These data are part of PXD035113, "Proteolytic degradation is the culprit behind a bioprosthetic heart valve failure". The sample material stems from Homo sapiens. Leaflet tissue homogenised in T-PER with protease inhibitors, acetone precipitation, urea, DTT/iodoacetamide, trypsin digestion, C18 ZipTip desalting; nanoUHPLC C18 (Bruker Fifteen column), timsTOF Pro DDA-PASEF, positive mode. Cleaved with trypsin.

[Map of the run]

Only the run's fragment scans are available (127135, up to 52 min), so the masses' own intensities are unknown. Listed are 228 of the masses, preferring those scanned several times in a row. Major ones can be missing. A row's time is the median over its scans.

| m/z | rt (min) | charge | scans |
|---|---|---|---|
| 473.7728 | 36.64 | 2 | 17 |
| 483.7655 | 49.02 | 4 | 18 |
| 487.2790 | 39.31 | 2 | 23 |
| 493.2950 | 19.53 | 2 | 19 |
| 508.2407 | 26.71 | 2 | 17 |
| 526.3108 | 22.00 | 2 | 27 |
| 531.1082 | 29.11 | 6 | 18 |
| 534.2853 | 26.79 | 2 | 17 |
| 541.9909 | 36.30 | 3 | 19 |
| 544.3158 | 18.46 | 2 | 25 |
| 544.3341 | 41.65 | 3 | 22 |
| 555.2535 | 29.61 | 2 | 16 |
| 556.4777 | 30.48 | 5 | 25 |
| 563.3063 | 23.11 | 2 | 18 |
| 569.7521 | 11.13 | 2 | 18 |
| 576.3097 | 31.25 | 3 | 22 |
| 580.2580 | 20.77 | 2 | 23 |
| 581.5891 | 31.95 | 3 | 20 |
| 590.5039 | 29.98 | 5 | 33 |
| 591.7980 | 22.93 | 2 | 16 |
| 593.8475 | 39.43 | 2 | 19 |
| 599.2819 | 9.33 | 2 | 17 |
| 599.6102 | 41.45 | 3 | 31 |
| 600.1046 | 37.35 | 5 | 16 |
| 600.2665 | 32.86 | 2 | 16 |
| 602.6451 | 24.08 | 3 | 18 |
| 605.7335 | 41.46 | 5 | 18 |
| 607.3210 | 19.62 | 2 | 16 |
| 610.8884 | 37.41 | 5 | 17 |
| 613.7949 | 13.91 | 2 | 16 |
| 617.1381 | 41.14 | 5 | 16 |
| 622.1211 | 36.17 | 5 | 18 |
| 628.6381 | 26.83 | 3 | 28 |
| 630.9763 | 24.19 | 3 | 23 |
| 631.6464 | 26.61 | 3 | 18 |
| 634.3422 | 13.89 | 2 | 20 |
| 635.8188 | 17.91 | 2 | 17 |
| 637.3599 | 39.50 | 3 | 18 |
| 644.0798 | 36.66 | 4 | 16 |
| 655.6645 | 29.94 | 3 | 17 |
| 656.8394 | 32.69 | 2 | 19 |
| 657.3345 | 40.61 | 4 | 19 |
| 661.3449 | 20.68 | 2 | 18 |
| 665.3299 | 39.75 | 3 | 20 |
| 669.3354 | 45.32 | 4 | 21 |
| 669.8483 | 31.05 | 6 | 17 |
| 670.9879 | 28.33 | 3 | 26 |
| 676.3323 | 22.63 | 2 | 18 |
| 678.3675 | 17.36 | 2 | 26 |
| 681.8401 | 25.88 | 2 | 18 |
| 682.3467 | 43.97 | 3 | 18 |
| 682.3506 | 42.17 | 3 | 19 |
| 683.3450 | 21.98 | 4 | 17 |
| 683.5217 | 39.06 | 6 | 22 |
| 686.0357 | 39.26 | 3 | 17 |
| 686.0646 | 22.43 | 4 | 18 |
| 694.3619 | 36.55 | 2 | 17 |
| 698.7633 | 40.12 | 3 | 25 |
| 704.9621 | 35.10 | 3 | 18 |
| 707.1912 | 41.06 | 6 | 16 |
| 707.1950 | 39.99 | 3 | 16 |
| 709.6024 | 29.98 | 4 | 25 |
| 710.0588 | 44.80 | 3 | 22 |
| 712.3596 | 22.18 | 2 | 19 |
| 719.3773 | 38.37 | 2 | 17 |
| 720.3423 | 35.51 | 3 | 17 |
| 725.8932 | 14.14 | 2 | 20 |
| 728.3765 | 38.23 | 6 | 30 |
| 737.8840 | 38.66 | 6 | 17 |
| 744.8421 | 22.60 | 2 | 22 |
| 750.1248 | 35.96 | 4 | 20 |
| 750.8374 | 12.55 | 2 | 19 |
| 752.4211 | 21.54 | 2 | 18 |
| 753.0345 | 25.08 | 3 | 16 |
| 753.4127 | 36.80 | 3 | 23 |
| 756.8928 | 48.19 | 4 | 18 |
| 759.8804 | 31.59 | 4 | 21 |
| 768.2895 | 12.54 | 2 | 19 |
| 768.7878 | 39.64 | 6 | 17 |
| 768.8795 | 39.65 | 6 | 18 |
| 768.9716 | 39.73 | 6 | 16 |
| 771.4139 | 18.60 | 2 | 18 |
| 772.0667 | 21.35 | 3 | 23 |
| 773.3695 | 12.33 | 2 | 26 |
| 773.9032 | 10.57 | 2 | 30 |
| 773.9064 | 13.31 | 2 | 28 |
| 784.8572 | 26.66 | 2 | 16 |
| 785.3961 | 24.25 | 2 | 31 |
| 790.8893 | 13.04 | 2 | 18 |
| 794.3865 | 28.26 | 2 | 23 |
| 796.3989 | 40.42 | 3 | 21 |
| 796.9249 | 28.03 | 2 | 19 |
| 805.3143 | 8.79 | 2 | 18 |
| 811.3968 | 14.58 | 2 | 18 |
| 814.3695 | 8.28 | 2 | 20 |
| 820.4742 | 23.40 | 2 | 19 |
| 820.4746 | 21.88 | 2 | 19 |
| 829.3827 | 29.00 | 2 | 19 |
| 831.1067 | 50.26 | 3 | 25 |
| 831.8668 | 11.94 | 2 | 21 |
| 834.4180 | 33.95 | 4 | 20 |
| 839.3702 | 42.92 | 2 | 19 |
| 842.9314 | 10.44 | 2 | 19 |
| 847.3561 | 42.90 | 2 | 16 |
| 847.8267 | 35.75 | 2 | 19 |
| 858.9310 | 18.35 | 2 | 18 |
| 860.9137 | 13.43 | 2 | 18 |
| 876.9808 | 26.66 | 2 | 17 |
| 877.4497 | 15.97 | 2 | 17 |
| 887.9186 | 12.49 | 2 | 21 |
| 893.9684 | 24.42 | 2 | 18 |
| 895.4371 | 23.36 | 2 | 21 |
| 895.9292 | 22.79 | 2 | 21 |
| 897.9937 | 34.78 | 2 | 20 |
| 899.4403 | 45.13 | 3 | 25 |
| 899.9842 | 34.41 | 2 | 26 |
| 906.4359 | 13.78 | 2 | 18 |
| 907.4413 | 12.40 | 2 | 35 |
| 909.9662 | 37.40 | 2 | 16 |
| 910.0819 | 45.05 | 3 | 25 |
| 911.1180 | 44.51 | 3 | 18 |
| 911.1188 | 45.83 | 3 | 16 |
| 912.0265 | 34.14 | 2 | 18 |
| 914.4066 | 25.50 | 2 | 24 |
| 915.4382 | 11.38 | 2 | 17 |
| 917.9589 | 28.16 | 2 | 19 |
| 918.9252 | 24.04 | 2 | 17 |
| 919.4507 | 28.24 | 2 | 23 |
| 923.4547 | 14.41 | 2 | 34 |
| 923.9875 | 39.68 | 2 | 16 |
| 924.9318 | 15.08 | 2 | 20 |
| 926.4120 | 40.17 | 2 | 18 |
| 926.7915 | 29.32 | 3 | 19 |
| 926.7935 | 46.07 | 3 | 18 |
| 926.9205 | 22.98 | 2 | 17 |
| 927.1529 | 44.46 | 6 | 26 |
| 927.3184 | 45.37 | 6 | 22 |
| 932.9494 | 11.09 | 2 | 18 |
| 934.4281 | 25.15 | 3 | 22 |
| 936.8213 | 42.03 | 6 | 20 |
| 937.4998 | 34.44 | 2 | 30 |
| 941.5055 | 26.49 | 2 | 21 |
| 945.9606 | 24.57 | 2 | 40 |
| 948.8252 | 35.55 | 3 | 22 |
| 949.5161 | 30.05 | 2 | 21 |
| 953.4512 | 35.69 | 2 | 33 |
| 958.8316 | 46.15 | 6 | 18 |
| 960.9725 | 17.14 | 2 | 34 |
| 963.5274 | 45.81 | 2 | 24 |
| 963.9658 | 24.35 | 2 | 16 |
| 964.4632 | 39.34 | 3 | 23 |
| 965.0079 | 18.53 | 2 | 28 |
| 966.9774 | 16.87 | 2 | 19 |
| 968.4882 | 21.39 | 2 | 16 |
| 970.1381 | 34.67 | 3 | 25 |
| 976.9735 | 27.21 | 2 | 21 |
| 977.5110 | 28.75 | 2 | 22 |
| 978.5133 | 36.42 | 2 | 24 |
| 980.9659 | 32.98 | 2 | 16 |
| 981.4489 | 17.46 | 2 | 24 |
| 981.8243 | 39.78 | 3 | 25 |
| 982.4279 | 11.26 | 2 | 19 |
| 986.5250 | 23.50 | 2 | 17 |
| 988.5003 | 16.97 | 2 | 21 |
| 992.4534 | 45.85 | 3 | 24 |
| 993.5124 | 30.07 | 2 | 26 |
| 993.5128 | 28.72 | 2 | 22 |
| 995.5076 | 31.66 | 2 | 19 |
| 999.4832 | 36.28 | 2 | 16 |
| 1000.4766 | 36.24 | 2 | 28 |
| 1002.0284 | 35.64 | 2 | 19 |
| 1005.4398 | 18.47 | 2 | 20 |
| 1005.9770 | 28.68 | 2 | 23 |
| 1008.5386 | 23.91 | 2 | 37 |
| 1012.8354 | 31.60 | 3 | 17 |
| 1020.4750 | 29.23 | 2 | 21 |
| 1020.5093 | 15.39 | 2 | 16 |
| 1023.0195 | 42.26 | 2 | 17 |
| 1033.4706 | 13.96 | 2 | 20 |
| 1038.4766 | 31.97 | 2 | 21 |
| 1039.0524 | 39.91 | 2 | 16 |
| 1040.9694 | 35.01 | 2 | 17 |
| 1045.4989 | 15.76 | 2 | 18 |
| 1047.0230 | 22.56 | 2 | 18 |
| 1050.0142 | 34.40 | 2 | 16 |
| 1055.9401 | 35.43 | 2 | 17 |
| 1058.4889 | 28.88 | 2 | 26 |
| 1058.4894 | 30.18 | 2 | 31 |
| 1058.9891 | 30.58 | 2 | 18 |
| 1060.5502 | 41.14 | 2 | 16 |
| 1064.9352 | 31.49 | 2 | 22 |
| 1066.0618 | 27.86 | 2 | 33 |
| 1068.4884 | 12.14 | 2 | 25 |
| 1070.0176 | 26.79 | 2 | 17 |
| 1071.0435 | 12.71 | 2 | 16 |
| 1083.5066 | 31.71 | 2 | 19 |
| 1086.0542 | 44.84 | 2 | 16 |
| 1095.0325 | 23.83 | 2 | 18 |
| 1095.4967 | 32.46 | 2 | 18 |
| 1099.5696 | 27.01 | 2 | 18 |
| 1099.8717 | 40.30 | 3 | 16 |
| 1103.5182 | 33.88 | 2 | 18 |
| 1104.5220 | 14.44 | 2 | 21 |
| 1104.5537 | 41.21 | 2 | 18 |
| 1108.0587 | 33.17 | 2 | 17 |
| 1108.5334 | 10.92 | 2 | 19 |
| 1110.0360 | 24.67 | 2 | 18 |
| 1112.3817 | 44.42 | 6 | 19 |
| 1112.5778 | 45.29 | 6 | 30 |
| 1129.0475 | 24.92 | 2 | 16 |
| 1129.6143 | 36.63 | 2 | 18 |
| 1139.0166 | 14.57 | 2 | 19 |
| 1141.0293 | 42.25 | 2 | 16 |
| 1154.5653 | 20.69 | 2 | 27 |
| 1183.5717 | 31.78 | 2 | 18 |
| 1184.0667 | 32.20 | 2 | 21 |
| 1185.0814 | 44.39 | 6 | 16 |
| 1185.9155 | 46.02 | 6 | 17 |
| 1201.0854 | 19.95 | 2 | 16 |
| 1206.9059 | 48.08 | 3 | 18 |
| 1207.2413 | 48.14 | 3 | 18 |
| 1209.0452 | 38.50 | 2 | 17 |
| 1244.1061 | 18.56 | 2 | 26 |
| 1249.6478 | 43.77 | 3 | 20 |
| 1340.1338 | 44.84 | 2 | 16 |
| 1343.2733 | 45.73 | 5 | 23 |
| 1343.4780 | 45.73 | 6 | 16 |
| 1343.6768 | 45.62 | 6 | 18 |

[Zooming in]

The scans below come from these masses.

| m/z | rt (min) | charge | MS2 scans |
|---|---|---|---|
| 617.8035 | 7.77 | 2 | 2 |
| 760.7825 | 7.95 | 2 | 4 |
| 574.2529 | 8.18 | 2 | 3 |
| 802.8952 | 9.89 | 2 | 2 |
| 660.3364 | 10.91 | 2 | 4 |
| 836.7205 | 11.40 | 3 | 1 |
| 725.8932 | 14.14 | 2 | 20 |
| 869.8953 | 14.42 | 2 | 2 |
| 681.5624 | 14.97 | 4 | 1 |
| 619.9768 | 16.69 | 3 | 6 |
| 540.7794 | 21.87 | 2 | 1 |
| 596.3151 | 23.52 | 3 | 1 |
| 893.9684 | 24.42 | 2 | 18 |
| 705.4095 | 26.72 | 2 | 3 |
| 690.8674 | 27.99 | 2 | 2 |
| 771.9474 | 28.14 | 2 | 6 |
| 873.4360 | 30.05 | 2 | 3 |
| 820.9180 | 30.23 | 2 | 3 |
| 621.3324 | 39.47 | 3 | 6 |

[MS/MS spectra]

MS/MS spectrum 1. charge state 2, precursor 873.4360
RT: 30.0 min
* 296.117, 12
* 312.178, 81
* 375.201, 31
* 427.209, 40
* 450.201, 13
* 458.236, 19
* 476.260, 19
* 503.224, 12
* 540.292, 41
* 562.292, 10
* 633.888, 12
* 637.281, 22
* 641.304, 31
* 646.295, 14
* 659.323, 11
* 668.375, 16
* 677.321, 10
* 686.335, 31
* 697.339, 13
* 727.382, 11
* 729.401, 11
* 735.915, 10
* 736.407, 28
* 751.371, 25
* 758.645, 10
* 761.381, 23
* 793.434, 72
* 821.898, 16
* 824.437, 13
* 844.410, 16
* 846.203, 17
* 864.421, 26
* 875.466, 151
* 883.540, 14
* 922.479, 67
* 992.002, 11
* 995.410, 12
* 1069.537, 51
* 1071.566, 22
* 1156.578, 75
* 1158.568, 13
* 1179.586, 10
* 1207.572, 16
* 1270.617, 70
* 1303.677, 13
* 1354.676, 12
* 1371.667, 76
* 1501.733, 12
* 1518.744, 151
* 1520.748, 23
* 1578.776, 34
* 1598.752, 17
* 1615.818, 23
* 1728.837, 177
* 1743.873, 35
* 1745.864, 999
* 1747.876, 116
Match: NLFTNSFEGPVLDHR 99%
Assignments:
1745.864 → precursor
1518.744 → y_13
312.178 → y_2
1371.667 → y_12
1156.578 → y_10
793.434 → y_7
1270.617 → y_11
922.479 → y_8
1069.537 → y_9
540.292 → y_4
427.209 → y_3
686.335 → y_12^2
375.201 → b_3
736.407 → y_6
864.421 → precursor-H2O^2
751.371 → y_13-NH3^2
458.236 → b_4-H2O
450.201 → int. FTNS
1501.733 → y_13-NH3
659.323 → b_6-H2O
677.321 → b_6

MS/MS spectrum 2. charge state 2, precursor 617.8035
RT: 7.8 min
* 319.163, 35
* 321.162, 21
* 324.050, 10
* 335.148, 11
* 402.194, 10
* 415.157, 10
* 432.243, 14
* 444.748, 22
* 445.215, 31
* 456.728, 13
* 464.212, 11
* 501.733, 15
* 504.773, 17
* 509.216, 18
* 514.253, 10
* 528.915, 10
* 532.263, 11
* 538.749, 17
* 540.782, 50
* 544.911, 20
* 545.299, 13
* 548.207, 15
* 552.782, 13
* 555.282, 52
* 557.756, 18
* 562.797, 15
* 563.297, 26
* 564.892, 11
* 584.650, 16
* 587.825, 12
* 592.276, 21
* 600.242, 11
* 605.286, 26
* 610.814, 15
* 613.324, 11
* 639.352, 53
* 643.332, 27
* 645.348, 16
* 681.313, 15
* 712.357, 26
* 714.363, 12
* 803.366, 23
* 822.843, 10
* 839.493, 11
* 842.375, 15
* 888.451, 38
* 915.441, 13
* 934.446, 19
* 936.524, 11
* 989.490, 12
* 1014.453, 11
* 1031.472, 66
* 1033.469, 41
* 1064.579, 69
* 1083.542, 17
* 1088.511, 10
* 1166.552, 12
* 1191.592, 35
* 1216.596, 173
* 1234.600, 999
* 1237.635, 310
Match: YRHSVC(cam)IN(deam)GK 85%
Assignments:
1234.600 → precursor
1031.472 → b_8
319.163 → y_3
643.332 → b_5
803.366 → b_6
592.276 → y_5
432.243 → y_4
915.441 → y_8
1014.453 → b_8-NH3
1088.511 → b_9

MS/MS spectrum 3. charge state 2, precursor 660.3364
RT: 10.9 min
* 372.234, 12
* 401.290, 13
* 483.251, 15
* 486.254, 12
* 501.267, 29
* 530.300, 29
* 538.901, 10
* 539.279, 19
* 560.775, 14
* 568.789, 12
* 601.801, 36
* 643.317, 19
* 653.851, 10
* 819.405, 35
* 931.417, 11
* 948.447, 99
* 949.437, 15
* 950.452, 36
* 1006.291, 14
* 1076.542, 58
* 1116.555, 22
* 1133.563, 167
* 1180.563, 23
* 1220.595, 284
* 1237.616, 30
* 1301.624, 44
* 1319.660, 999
Match: VSGKEC(cam)EEIIR 99%
Assignments:
1319.660 → precursor
1220.595 → y_10
1133.563 → y_9
948.447 → y_7
1076.542 → y_8
601.801 → y_10-H2O^2
819.405 → y_6
501.267 → b_5
401.290 → y_3
931.417 → y_7-NH3

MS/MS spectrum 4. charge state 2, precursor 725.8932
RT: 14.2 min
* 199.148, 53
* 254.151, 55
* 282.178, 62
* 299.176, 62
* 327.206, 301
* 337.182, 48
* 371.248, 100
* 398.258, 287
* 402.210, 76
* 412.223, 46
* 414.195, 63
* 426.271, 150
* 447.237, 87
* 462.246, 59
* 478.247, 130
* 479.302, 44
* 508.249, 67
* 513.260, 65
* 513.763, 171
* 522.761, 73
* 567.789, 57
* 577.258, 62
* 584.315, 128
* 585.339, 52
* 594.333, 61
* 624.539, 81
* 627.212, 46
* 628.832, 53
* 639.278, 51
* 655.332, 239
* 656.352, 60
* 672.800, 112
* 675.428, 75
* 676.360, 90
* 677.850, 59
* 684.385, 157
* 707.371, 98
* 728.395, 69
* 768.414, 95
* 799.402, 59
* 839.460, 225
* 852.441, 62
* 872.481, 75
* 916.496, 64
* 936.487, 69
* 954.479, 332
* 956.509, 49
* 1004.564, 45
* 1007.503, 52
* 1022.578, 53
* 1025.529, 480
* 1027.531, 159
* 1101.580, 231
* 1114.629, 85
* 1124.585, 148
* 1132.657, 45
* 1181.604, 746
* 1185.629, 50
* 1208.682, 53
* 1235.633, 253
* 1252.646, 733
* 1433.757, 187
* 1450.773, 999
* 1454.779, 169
Match: VVAGVAN(deam)ALAHKYH 99%
Assignments:
1181.604 → y_11
1252.646 → y_12
1025.529 → y_9
954.479 → y_8
327.206 → b_4
1235.633 → y_12-NH3
655.332 → y_5
839.460 → y_7
426.271 → b_5
1124.585 → y_10
768.414 → y_6
676.360 → y_13^2
447.237 → y_3
1114.629 → b_12-H2O
513.260 → y_9^2
594.333 → b_7-H2O
199.148 → b_2
1004.564 → b_11
1132.657 → b_12
479.302 → b_6-H2O

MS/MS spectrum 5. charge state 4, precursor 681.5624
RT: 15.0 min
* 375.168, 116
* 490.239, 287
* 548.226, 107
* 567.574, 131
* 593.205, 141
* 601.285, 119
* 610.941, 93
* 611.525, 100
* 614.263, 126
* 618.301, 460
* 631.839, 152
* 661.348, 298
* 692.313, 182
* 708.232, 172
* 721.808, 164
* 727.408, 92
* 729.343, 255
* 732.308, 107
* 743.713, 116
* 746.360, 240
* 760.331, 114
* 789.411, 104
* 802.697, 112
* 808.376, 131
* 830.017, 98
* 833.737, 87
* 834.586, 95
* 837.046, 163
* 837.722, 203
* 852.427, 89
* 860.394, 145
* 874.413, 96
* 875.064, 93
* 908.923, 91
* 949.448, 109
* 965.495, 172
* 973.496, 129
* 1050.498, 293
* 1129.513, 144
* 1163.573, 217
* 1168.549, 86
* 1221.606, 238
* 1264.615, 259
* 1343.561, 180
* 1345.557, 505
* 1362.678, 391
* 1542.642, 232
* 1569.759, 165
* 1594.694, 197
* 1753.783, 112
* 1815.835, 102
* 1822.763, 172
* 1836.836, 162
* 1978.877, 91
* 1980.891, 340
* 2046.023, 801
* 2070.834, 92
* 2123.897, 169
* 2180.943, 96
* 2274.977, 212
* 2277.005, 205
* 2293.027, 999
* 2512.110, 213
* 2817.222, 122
Match: SQSKPGC(cam)YDNGKHYQINQQWER 90%
Assignments:
2293.027 → y_18
618.301 → y_4
490.239 → y_3
1264.615 → y_9
729.343 → y_5-NH3
746.360 → y_5
2274.977 → y_18-H2O
1569.759 → y_12-NH3
721.808 → b_13-NH3^2
860.394 → y_6
593.205 → int. PGC(cam)YD
973.496 → y_7
1815.835 → y_14
1978.877 → y_15

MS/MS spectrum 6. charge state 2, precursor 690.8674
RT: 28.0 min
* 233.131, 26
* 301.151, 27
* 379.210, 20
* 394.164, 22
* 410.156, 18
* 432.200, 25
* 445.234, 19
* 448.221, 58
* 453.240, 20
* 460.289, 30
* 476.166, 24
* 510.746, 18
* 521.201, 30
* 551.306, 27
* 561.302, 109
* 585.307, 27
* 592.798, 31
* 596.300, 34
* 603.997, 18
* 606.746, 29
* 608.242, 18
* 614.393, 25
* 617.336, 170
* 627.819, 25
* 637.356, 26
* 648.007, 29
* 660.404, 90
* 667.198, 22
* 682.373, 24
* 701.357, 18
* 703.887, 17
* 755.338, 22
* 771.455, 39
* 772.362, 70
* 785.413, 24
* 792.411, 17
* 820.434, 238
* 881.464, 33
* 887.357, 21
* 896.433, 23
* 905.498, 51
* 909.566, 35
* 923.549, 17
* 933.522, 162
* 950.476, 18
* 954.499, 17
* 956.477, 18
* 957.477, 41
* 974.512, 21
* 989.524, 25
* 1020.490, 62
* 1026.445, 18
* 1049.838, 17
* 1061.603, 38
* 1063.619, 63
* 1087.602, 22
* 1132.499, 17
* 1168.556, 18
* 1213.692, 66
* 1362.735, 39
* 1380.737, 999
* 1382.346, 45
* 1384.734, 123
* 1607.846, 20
Match: FGDKLC(cam)TVATLR 99%
Assignments:
1380.737 → precursor
820.434 → y_7
617.336 → y_11^2
933.522 → y_8
561.302 → b_5
660.404 → y_6
448.221 → b_4
1061.603 → y_9
460.289 → y_4
301.151 → int. GDK

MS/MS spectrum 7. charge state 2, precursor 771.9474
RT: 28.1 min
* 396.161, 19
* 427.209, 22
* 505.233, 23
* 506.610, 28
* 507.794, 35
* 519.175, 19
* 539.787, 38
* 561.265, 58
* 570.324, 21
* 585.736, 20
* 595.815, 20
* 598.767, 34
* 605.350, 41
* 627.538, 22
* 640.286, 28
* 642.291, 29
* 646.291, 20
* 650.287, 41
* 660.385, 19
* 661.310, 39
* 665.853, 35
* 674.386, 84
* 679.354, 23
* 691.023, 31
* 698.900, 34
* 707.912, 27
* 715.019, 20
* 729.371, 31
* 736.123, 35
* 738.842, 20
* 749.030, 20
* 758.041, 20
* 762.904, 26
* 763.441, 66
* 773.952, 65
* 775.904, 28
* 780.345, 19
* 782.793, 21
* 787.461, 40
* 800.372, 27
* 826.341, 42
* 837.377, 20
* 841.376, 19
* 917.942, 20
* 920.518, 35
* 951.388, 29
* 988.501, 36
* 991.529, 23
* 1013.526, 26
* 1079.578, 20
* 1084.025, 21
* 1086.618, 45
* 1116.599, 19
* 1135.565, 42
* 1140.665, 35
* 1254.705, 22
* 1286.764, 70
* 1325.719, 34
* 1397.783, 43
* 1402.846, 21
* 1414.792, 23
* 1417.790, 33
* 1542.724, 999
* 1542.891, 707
Match: KQSLGELIGTLNAAK 90%
Assignments:
1542.891 → precursor
674.386 → y_7
763.441 → precursor-NH3^2
1086.618 → y_11
1397.783 → y_14-NH3
787.461 → y_8
1140.665 → b_11
698.900 → b_14^2
707.912 → y_14^2
1414.792 → y_14
1254.705 → b_12

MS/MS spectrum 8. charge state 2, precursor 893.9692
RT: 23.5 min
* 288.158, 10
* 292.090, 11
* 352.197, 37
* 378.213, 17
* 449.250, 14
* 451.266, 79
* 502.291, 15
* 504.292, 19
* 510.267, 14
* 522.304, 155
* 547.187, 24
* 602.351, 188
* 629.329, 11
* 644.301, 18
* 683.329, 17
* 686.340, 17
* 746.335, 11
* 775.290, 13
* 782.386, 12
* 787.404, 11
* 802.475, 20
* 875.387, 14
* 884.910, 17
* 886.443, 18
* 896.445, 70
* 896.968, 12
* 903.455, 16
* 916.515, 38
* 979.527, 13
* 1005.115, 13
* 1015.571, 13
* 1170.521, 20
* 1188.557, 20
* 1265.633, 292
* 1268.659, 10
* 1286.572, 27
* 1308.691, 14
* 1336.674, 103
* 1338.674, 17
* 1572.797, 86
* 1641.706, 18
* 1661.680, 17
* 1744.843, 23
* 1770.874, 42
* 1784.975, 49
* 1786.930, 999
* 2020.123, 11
Match: TLHVAPQGTAMAVSTFR 90%
Assignments:
1786.930 → precursor
1265.633 → y_12
522.304 → b_5
1336.674 → y_13
1572.797 → y_15
451.266 → b_4
352.197 → b_3
504.292 → b_5-H2O
510.267 → y_4
787.404 → b_8-NH3
288.158 → int. VST

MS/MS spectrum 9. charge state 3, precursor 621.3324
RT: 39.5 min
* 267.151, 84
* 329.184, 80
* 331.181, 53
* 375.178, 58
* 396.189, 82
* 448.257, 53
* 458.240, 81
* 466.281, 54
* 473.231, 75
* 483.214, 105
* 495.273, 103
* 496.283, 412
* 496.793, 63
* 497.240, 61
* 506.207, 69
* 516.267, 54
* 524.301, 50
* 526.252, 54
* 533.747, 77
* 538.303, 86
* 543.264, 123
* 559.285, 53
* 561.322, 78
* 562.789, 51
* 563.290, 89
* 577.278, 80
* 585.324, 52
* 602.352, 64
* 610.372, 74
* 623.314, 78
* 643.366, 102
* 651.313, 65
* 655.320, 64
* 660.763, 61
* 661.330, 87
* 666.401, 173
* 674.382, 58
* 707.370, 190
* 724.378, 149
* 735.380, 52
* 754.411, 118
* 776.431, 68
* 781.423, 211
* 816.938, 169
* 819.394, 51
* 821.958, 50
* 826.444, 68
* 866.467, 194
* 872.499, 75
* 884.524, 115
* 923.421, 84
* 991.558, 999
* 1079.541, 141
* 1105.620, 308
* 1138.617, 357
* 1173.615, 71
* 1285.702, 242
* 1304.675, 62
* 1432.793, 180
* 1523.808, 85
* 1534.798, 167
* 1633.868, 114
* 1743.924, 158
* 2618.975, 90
Match: TQVTFFFPLDLSYRK 99%
Assignments:
991.558 → y_8
496.283 → y_8^2
1138.617 → y_9
1285.702 → y_10
781.423 → y_6
666.401 → y_5
816.938 → y_13^2
1743.924 → y_14-NH3
724.378 → b_6
543.264 → int. TFFF
329.184 → b_3
466.281 → y_3
559.285 → b_5-H2O

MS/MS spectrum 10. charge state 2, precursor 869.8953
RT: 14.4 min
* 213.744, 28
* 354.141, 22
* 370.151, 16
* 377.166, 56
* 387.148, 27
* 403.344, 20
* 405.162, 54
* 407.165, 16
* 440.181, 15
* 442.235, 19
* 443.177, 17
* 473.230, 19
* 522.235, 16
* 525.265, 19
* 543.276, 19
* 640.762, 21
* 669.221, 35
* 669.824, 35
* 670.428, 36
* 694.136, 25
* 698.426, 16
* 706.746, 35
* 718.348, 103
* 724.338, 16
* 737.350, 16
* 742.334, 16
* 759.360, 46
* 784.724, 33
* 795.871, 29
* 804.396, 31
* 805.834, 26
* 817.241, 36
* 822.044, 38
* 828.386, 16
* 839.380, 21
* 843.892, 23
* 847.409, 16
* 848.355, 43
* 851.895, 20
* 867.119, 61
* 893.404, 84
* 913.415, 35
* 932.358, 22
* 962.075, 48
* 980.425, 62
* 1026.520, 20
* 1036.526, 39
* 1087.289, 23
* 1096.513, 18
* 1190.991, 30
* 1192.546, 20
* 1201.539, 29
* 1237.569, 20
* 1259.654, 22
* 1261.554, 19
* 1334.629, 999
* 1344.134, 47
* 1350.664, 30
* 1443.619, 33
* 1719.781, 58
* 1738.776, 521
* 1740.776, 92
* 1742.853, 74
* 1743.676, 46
Match: SESTPGSLSGTEQAEMK 70%
Assignments:
1334.629 → y_13
1738.776 → precursor
718.348 → y_14^2
893.404 → y_8
980.425 → y_9
377.166 → a_4
405.162 → b_4
759.360 → b_8
1443.619 → b_15-H2O
387.148 → b_4-H2O
1237.569 → y_12
1261.554 → b_13
828.386 → b_9-H2O

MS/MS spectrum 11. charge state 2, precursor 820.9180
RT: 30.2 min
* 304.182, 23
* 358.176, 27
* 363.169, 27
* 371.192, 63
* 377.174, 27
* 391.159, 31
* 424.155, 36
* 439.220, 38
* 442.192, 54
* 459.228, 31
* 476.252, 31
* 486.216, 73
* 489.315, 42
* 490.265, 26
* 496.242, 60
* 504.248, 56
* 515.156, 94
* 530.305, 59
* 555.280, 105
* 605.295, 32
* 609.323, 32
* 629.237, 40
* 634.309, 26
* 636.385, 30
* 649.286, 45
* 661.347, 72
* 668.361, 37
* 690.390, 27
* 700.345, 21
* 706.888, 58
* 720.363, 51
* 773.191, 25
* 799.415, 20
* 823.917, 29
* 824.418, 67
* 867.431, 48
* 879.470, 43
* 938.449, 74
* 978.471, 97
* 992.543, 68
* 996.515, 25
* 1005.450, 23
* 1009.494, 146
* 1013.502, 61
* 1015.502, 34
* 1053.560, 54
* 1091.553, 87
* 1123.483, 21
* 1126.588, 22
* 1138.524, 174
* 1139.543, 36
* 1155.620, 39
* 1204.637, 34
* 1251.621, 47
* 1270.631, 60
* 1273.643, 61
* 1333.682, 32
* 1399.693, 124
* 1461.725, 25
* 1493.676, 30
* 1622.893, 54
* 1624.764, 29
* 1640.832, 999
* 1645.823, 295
Match: (cam)-AIEDYINEFSVRK 40%
Assignments:
1640.832 → precursor
1399.693 → y_11
486.216 → b_4
992.543 → y_8
371.192 → b_3
1270.631 → y_10
649.286 → b_5
879.470 → y_7
489.315 → y_4
1155.620 → y_9
636.385 → y_5
1005.450 → b_8
700.345 → y_11^2

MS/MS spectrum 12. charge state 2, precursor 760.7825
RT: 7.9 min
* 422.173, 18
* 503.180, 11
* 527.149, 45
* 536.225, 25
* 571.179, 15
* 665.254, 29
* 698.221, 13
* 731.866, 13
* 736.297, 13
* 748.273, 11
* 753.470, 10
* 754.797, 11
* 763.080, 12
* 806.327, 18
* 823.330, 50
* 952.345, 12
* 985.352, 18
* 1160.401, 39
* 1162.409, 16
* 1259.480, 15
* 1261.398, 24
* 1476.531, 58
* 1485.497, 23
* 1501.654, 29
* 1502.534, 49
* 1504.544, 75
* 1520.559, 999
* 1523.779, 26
Match: TC(cam)VADESAENC(cam)DK plus a sodium ion in place of a proton (+21.982 Da), site not determined 40%
Assignments:
1520.559 → precursor
823.330 → y_7
1160.401 → y_10
665.254 → y_5
422.173 → y_3
985.352 → b_9
1259.480 → y_11
736.297 → y_6

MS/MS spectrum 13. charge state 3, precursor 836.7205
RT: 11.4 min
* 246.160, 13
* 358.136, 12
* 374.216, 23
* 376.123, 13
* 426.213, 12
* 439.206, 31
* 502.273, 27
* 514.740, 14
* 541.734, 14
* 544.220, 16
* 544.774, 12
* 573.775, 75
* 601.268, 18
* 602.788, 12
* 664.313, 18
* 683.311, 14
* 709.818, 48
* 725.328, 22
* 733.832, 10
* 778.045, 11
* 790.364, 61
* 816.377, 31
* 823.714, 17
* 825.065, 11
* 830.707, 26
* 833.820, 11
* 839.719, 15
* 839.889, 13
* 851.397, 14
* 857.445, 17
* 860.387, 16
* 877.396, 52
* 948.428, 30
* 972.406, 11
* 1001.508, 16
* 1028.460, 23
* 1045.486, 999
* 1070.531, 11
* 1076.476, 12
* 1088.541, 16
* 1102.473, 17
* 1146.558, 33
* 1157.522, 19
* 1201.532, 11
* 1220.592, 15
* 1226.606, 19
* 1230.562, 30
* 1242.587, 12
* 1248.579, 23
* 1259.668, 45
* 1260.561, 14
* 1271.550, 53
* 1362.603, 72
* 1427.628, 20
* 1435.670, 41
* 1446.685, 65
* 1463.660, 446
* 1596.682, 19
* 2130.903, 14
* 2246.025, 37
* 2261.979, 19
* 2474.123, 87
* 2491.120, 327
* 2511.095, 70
Match: YVVVSHTAGSSC(cam)NTPASC(cam)QQQAR 99%
Assignments:
1045.486 → y_9
1463.660 → b_14
573.775 → y_10^2
1362.603 → b_13
790.364 → y_6
877.396 → y_7
1435.670 → a_14
2246.025 → y_21
439.206 → y_7^2
816.377 → b_16^2
1230.562 → b_12-H2O
948.428 → y_8
502.273 → y_4
830.707 → precursor-H2O^3
374.216 → y_3
1248.579 → b_12
1028.460 → y_9-NH3
857.445 → b_8
1001.508 → b_10
544.220 → int. PASC(cam)Q
1088.541 → b_11
851.397 → b_17-NH3^2
1260.561 → y_11
514.740 → y_9-NH3^2
246.160 → y_2
1242.587 → y_11-H2O
544.774 → b_11^2
972.406 → y_18-NH3^2
1070.531 → b_11-H2O

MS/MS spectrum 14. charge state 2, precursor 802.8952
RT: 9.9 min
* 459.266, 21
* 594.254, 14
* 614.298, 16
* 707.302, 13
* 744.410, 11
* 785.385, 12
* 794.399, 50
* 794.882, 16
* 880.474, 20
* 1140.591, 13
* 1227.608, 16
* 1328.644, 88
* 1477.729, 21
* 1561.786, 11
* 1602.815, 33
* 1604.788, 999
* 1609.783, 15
Match: YLTSEMHGARPGASK 60%
Assignments:
1604.788 → precursor
1328.644 → y_13
880.474 → y_9
614.298 → y_12^2
1227.608 → y_12
707.302 → b_6-H2O

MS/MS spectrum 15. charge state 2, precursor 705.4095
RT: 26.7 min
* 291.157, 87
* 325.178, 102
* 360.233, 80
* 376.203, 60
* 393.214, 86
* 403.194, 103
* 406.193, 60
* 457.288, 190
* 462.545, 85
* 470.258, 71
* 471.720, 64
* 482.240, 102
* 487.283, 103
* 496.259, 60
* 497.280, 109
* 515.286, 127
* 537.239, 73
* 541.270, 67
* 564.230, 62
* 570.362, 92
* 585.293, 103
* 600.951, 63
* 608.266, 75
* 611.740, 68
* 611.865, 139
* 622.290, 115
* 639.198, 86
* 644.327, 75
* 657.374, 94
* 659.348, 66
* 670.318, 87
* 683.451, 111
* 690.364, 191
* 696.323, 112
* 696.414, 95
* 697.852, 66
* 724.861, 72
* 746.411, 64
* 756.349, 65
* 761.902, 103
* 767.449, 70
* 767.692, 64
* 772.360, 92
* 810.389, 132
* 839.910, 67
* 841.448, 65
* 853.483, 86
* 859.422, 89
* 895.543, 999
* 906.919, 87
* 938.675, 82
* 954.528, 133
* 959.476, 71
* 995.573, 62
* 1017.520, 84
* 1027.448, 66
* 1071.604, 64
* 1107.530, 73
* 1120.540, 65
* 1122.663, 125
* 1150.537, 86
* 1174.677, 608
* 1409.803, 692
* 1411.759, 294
Match: TSVNIPDLLPGRK 99%
Assignments:
895.543 → y_8
1409.803 → precursor
457.288 → y_4
515.286 → b_5
1122.663 → y_10
683.451 → y_6
497.280 → b_5-H2O
696.414 → precursor-H2O^2
570.362 → y_5
360.233 → y_3

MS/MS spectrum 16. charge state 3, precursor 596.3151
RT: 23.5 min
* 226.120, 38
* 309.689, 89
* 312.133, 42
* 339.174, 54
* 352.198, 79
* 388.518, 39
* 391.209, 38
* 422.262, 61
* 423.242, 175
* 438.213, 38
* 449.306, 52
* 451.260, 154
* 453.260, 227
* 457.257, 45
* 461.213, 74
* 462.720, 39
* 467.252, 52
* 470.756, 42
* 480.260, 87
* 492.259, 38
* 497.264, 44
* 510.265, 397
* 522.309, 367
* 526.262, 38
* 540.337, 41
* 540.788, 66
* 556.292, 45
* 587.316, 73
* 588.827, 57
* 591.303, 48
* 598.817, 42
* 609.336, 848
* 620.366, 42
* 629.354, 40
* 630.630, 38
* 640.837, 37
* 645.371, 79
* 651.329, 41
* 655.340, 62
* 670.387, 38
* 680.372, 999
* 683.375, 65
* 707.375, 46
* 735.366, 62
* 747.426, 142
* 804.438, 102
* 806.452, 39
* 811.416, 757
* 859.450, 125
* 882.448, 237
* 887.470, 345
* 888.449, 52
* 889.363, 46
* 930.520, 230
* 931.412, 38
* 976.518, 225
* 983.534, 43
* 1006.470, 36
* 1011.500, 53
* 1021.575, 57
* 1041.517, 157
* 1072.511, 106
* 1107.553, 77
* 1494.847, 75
Same neutral mass as scan 8, in a different charge state and at about the same time. Shared peaks include that scan's b_3, b_4, b_5 and y_4.
Match: TLHVAPQGTAMAVSTFR 99%
Assignments:
680.372 → y_6
609.336 → y_5
811.416 → y_7
510.265 → y_4
522.309 → b_5
887.470 → b_9-H2O
882.448 → y_8
976.518 → b_10
423.242 → y_3
451.260 → b_4
747.426 → b_7
804.438 → b_8
480.260 → b_10-NH3^2
352.198 → b_3
1107.553 → b_11
888.449 → b_9-NH3
492.259 → y_9^2
226.120 → int. PQ

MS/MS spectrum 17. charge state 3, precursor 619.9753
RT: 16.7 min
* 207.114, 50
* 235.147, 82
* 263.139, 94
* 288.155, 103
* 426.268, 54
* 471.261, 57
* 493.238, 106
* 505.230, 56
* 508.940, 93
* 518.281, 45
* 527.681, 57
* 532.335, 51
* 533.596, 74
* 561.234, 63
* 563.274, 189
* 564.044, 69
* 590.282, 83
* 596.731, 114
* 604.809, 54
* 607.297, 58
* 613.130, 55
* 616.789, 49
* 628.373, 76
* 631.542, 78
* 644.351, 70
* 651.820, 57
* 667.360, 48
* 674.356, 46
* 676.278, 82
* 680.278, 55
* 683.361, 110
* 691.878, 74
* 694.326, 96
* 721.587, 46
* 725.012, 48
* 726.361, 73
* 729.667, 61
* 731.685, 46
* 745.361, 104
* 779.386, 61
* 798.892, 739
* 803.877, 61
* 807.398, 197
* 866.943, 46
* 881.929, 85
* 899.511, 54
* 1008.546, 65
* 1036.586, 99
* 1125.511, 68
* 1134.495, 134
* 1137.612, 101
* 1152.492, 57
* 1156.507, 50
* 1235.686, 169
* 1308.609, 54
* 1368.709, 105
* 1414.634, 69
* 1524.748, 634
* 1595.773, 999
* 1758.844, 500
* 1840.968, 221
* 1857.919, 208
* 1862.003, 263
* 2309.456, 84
Match: unassigned

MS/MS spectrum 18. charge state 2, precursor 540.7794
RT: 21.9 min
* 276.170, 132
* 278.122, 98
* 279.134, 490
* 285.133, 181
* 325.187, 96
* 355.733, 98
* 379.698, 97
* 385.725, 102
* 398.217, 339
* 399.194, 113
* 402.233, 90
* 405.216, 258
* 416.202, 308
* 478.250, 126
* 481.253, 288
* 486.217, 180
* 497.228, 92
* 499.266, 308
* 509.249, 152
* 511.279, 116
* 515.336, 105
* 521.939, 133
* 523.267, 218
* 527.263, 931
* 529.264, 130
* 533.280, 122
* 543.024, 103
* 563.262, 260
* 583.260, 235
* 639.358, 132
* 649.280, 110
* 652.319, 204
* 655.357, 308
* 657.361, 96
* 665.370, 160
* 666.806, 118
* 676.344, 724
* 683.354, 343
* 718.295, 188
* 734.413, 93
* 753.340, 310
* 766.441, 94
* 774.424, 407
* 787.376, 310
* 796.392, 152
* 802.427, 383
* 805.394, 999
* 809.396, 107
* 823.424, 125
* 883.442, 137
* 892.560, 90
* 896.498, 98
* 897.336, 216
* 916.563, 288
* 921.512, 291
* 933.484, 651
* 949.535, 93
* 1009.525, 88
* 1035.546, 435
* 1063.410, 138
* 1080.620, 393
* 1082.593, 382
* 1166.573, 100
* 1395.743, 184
Match: FKELFHPY 99%
Assignments:
805.394 → y_6
527.263 → int. ELFH
676.344 → y_5
933.484 → y_7
279.134 → y_2
802.427 → b_6
398.217 → int. LFH
787.376 → y_6-H2O
563.262 → y_4
405.216 → b_3
665.370 → b_5
276.170 → b_2

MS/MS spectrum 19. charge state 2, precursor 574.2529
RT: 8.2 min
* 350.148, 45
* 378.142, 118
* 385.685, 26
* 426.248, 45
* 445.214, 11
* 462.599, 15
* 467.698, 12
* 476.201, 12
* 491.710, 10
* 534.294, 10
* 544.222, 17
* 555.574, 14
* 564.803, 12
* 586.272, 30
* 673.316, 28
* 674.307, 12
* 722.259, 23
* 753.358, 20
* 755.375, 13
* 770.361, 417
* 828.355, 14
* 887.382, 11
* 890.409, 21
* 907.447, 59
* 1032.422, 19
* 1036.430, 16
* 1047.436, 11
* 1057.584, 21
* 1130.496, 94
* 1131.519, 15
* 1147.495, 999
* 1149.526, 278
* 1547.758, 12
Match: SC(cam)VTNPC(cam)GPR 30%; SC(cam)VTNC(cam)PGPR 20%
Two adjacent residues could be the other way round.
Assignments for the first candidate:
1147.495 → precursor
586.272 → y_5
544.222 → b_5-H2O

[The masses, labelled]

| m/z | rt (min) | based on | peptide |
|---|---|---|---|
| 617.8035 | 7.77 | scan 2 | YRHSVC(cam)IN(deam)GK |
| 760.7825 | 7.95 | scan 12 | TC(cam)VADESAENC(cam)DK plus a sodium ion in place of a proton (+21.982 Da), site not determined (only a guess) |
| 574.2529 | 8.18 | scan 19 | SC(cam)VTNPC(cam)GPR (only a guess) |
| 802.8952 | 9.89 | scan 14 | YLTSEMHGARPGASK (uncertain) |
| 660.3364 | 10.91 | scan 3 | VSGKEC(cam)EEIIR |
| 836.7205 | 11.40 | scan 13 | YVVVSHTAGSSC(cam)NTPASC(cam)QQQAR |
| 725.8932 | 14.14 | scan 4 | VVAGVAN(deam)ALAHKYH |
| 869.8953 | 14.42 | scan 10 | SESTPGSLSGTEQAEMK (uncertain) |
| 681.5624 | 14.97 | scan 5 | SQSKPGC(cam)YDNGKHYQINQQWER |
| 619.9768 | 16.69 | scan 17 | no label |
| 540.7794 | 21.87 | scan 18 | FKELFHPY |
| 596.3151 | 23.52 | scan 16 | TLHVAPQGTAMAVSTFR |
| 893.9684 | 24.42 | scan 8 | TLHVAPQGTAMAVSTFR |
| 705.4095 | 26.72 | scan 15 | TSVNIPDLLPGRK |
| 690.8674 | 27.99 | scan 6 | FGDKLC(cam)TVATLR |
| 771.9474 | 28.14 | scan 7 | KQSLGELIGTLNAAK |
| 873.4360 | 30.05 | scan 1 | NLFTNSFEGPVLDHR |
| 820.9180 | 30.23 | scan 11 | (cam)-AIEDYINEFSVRK (only a guess) |
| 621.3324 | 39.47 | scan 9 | TQVTFFFPLDLSYRK |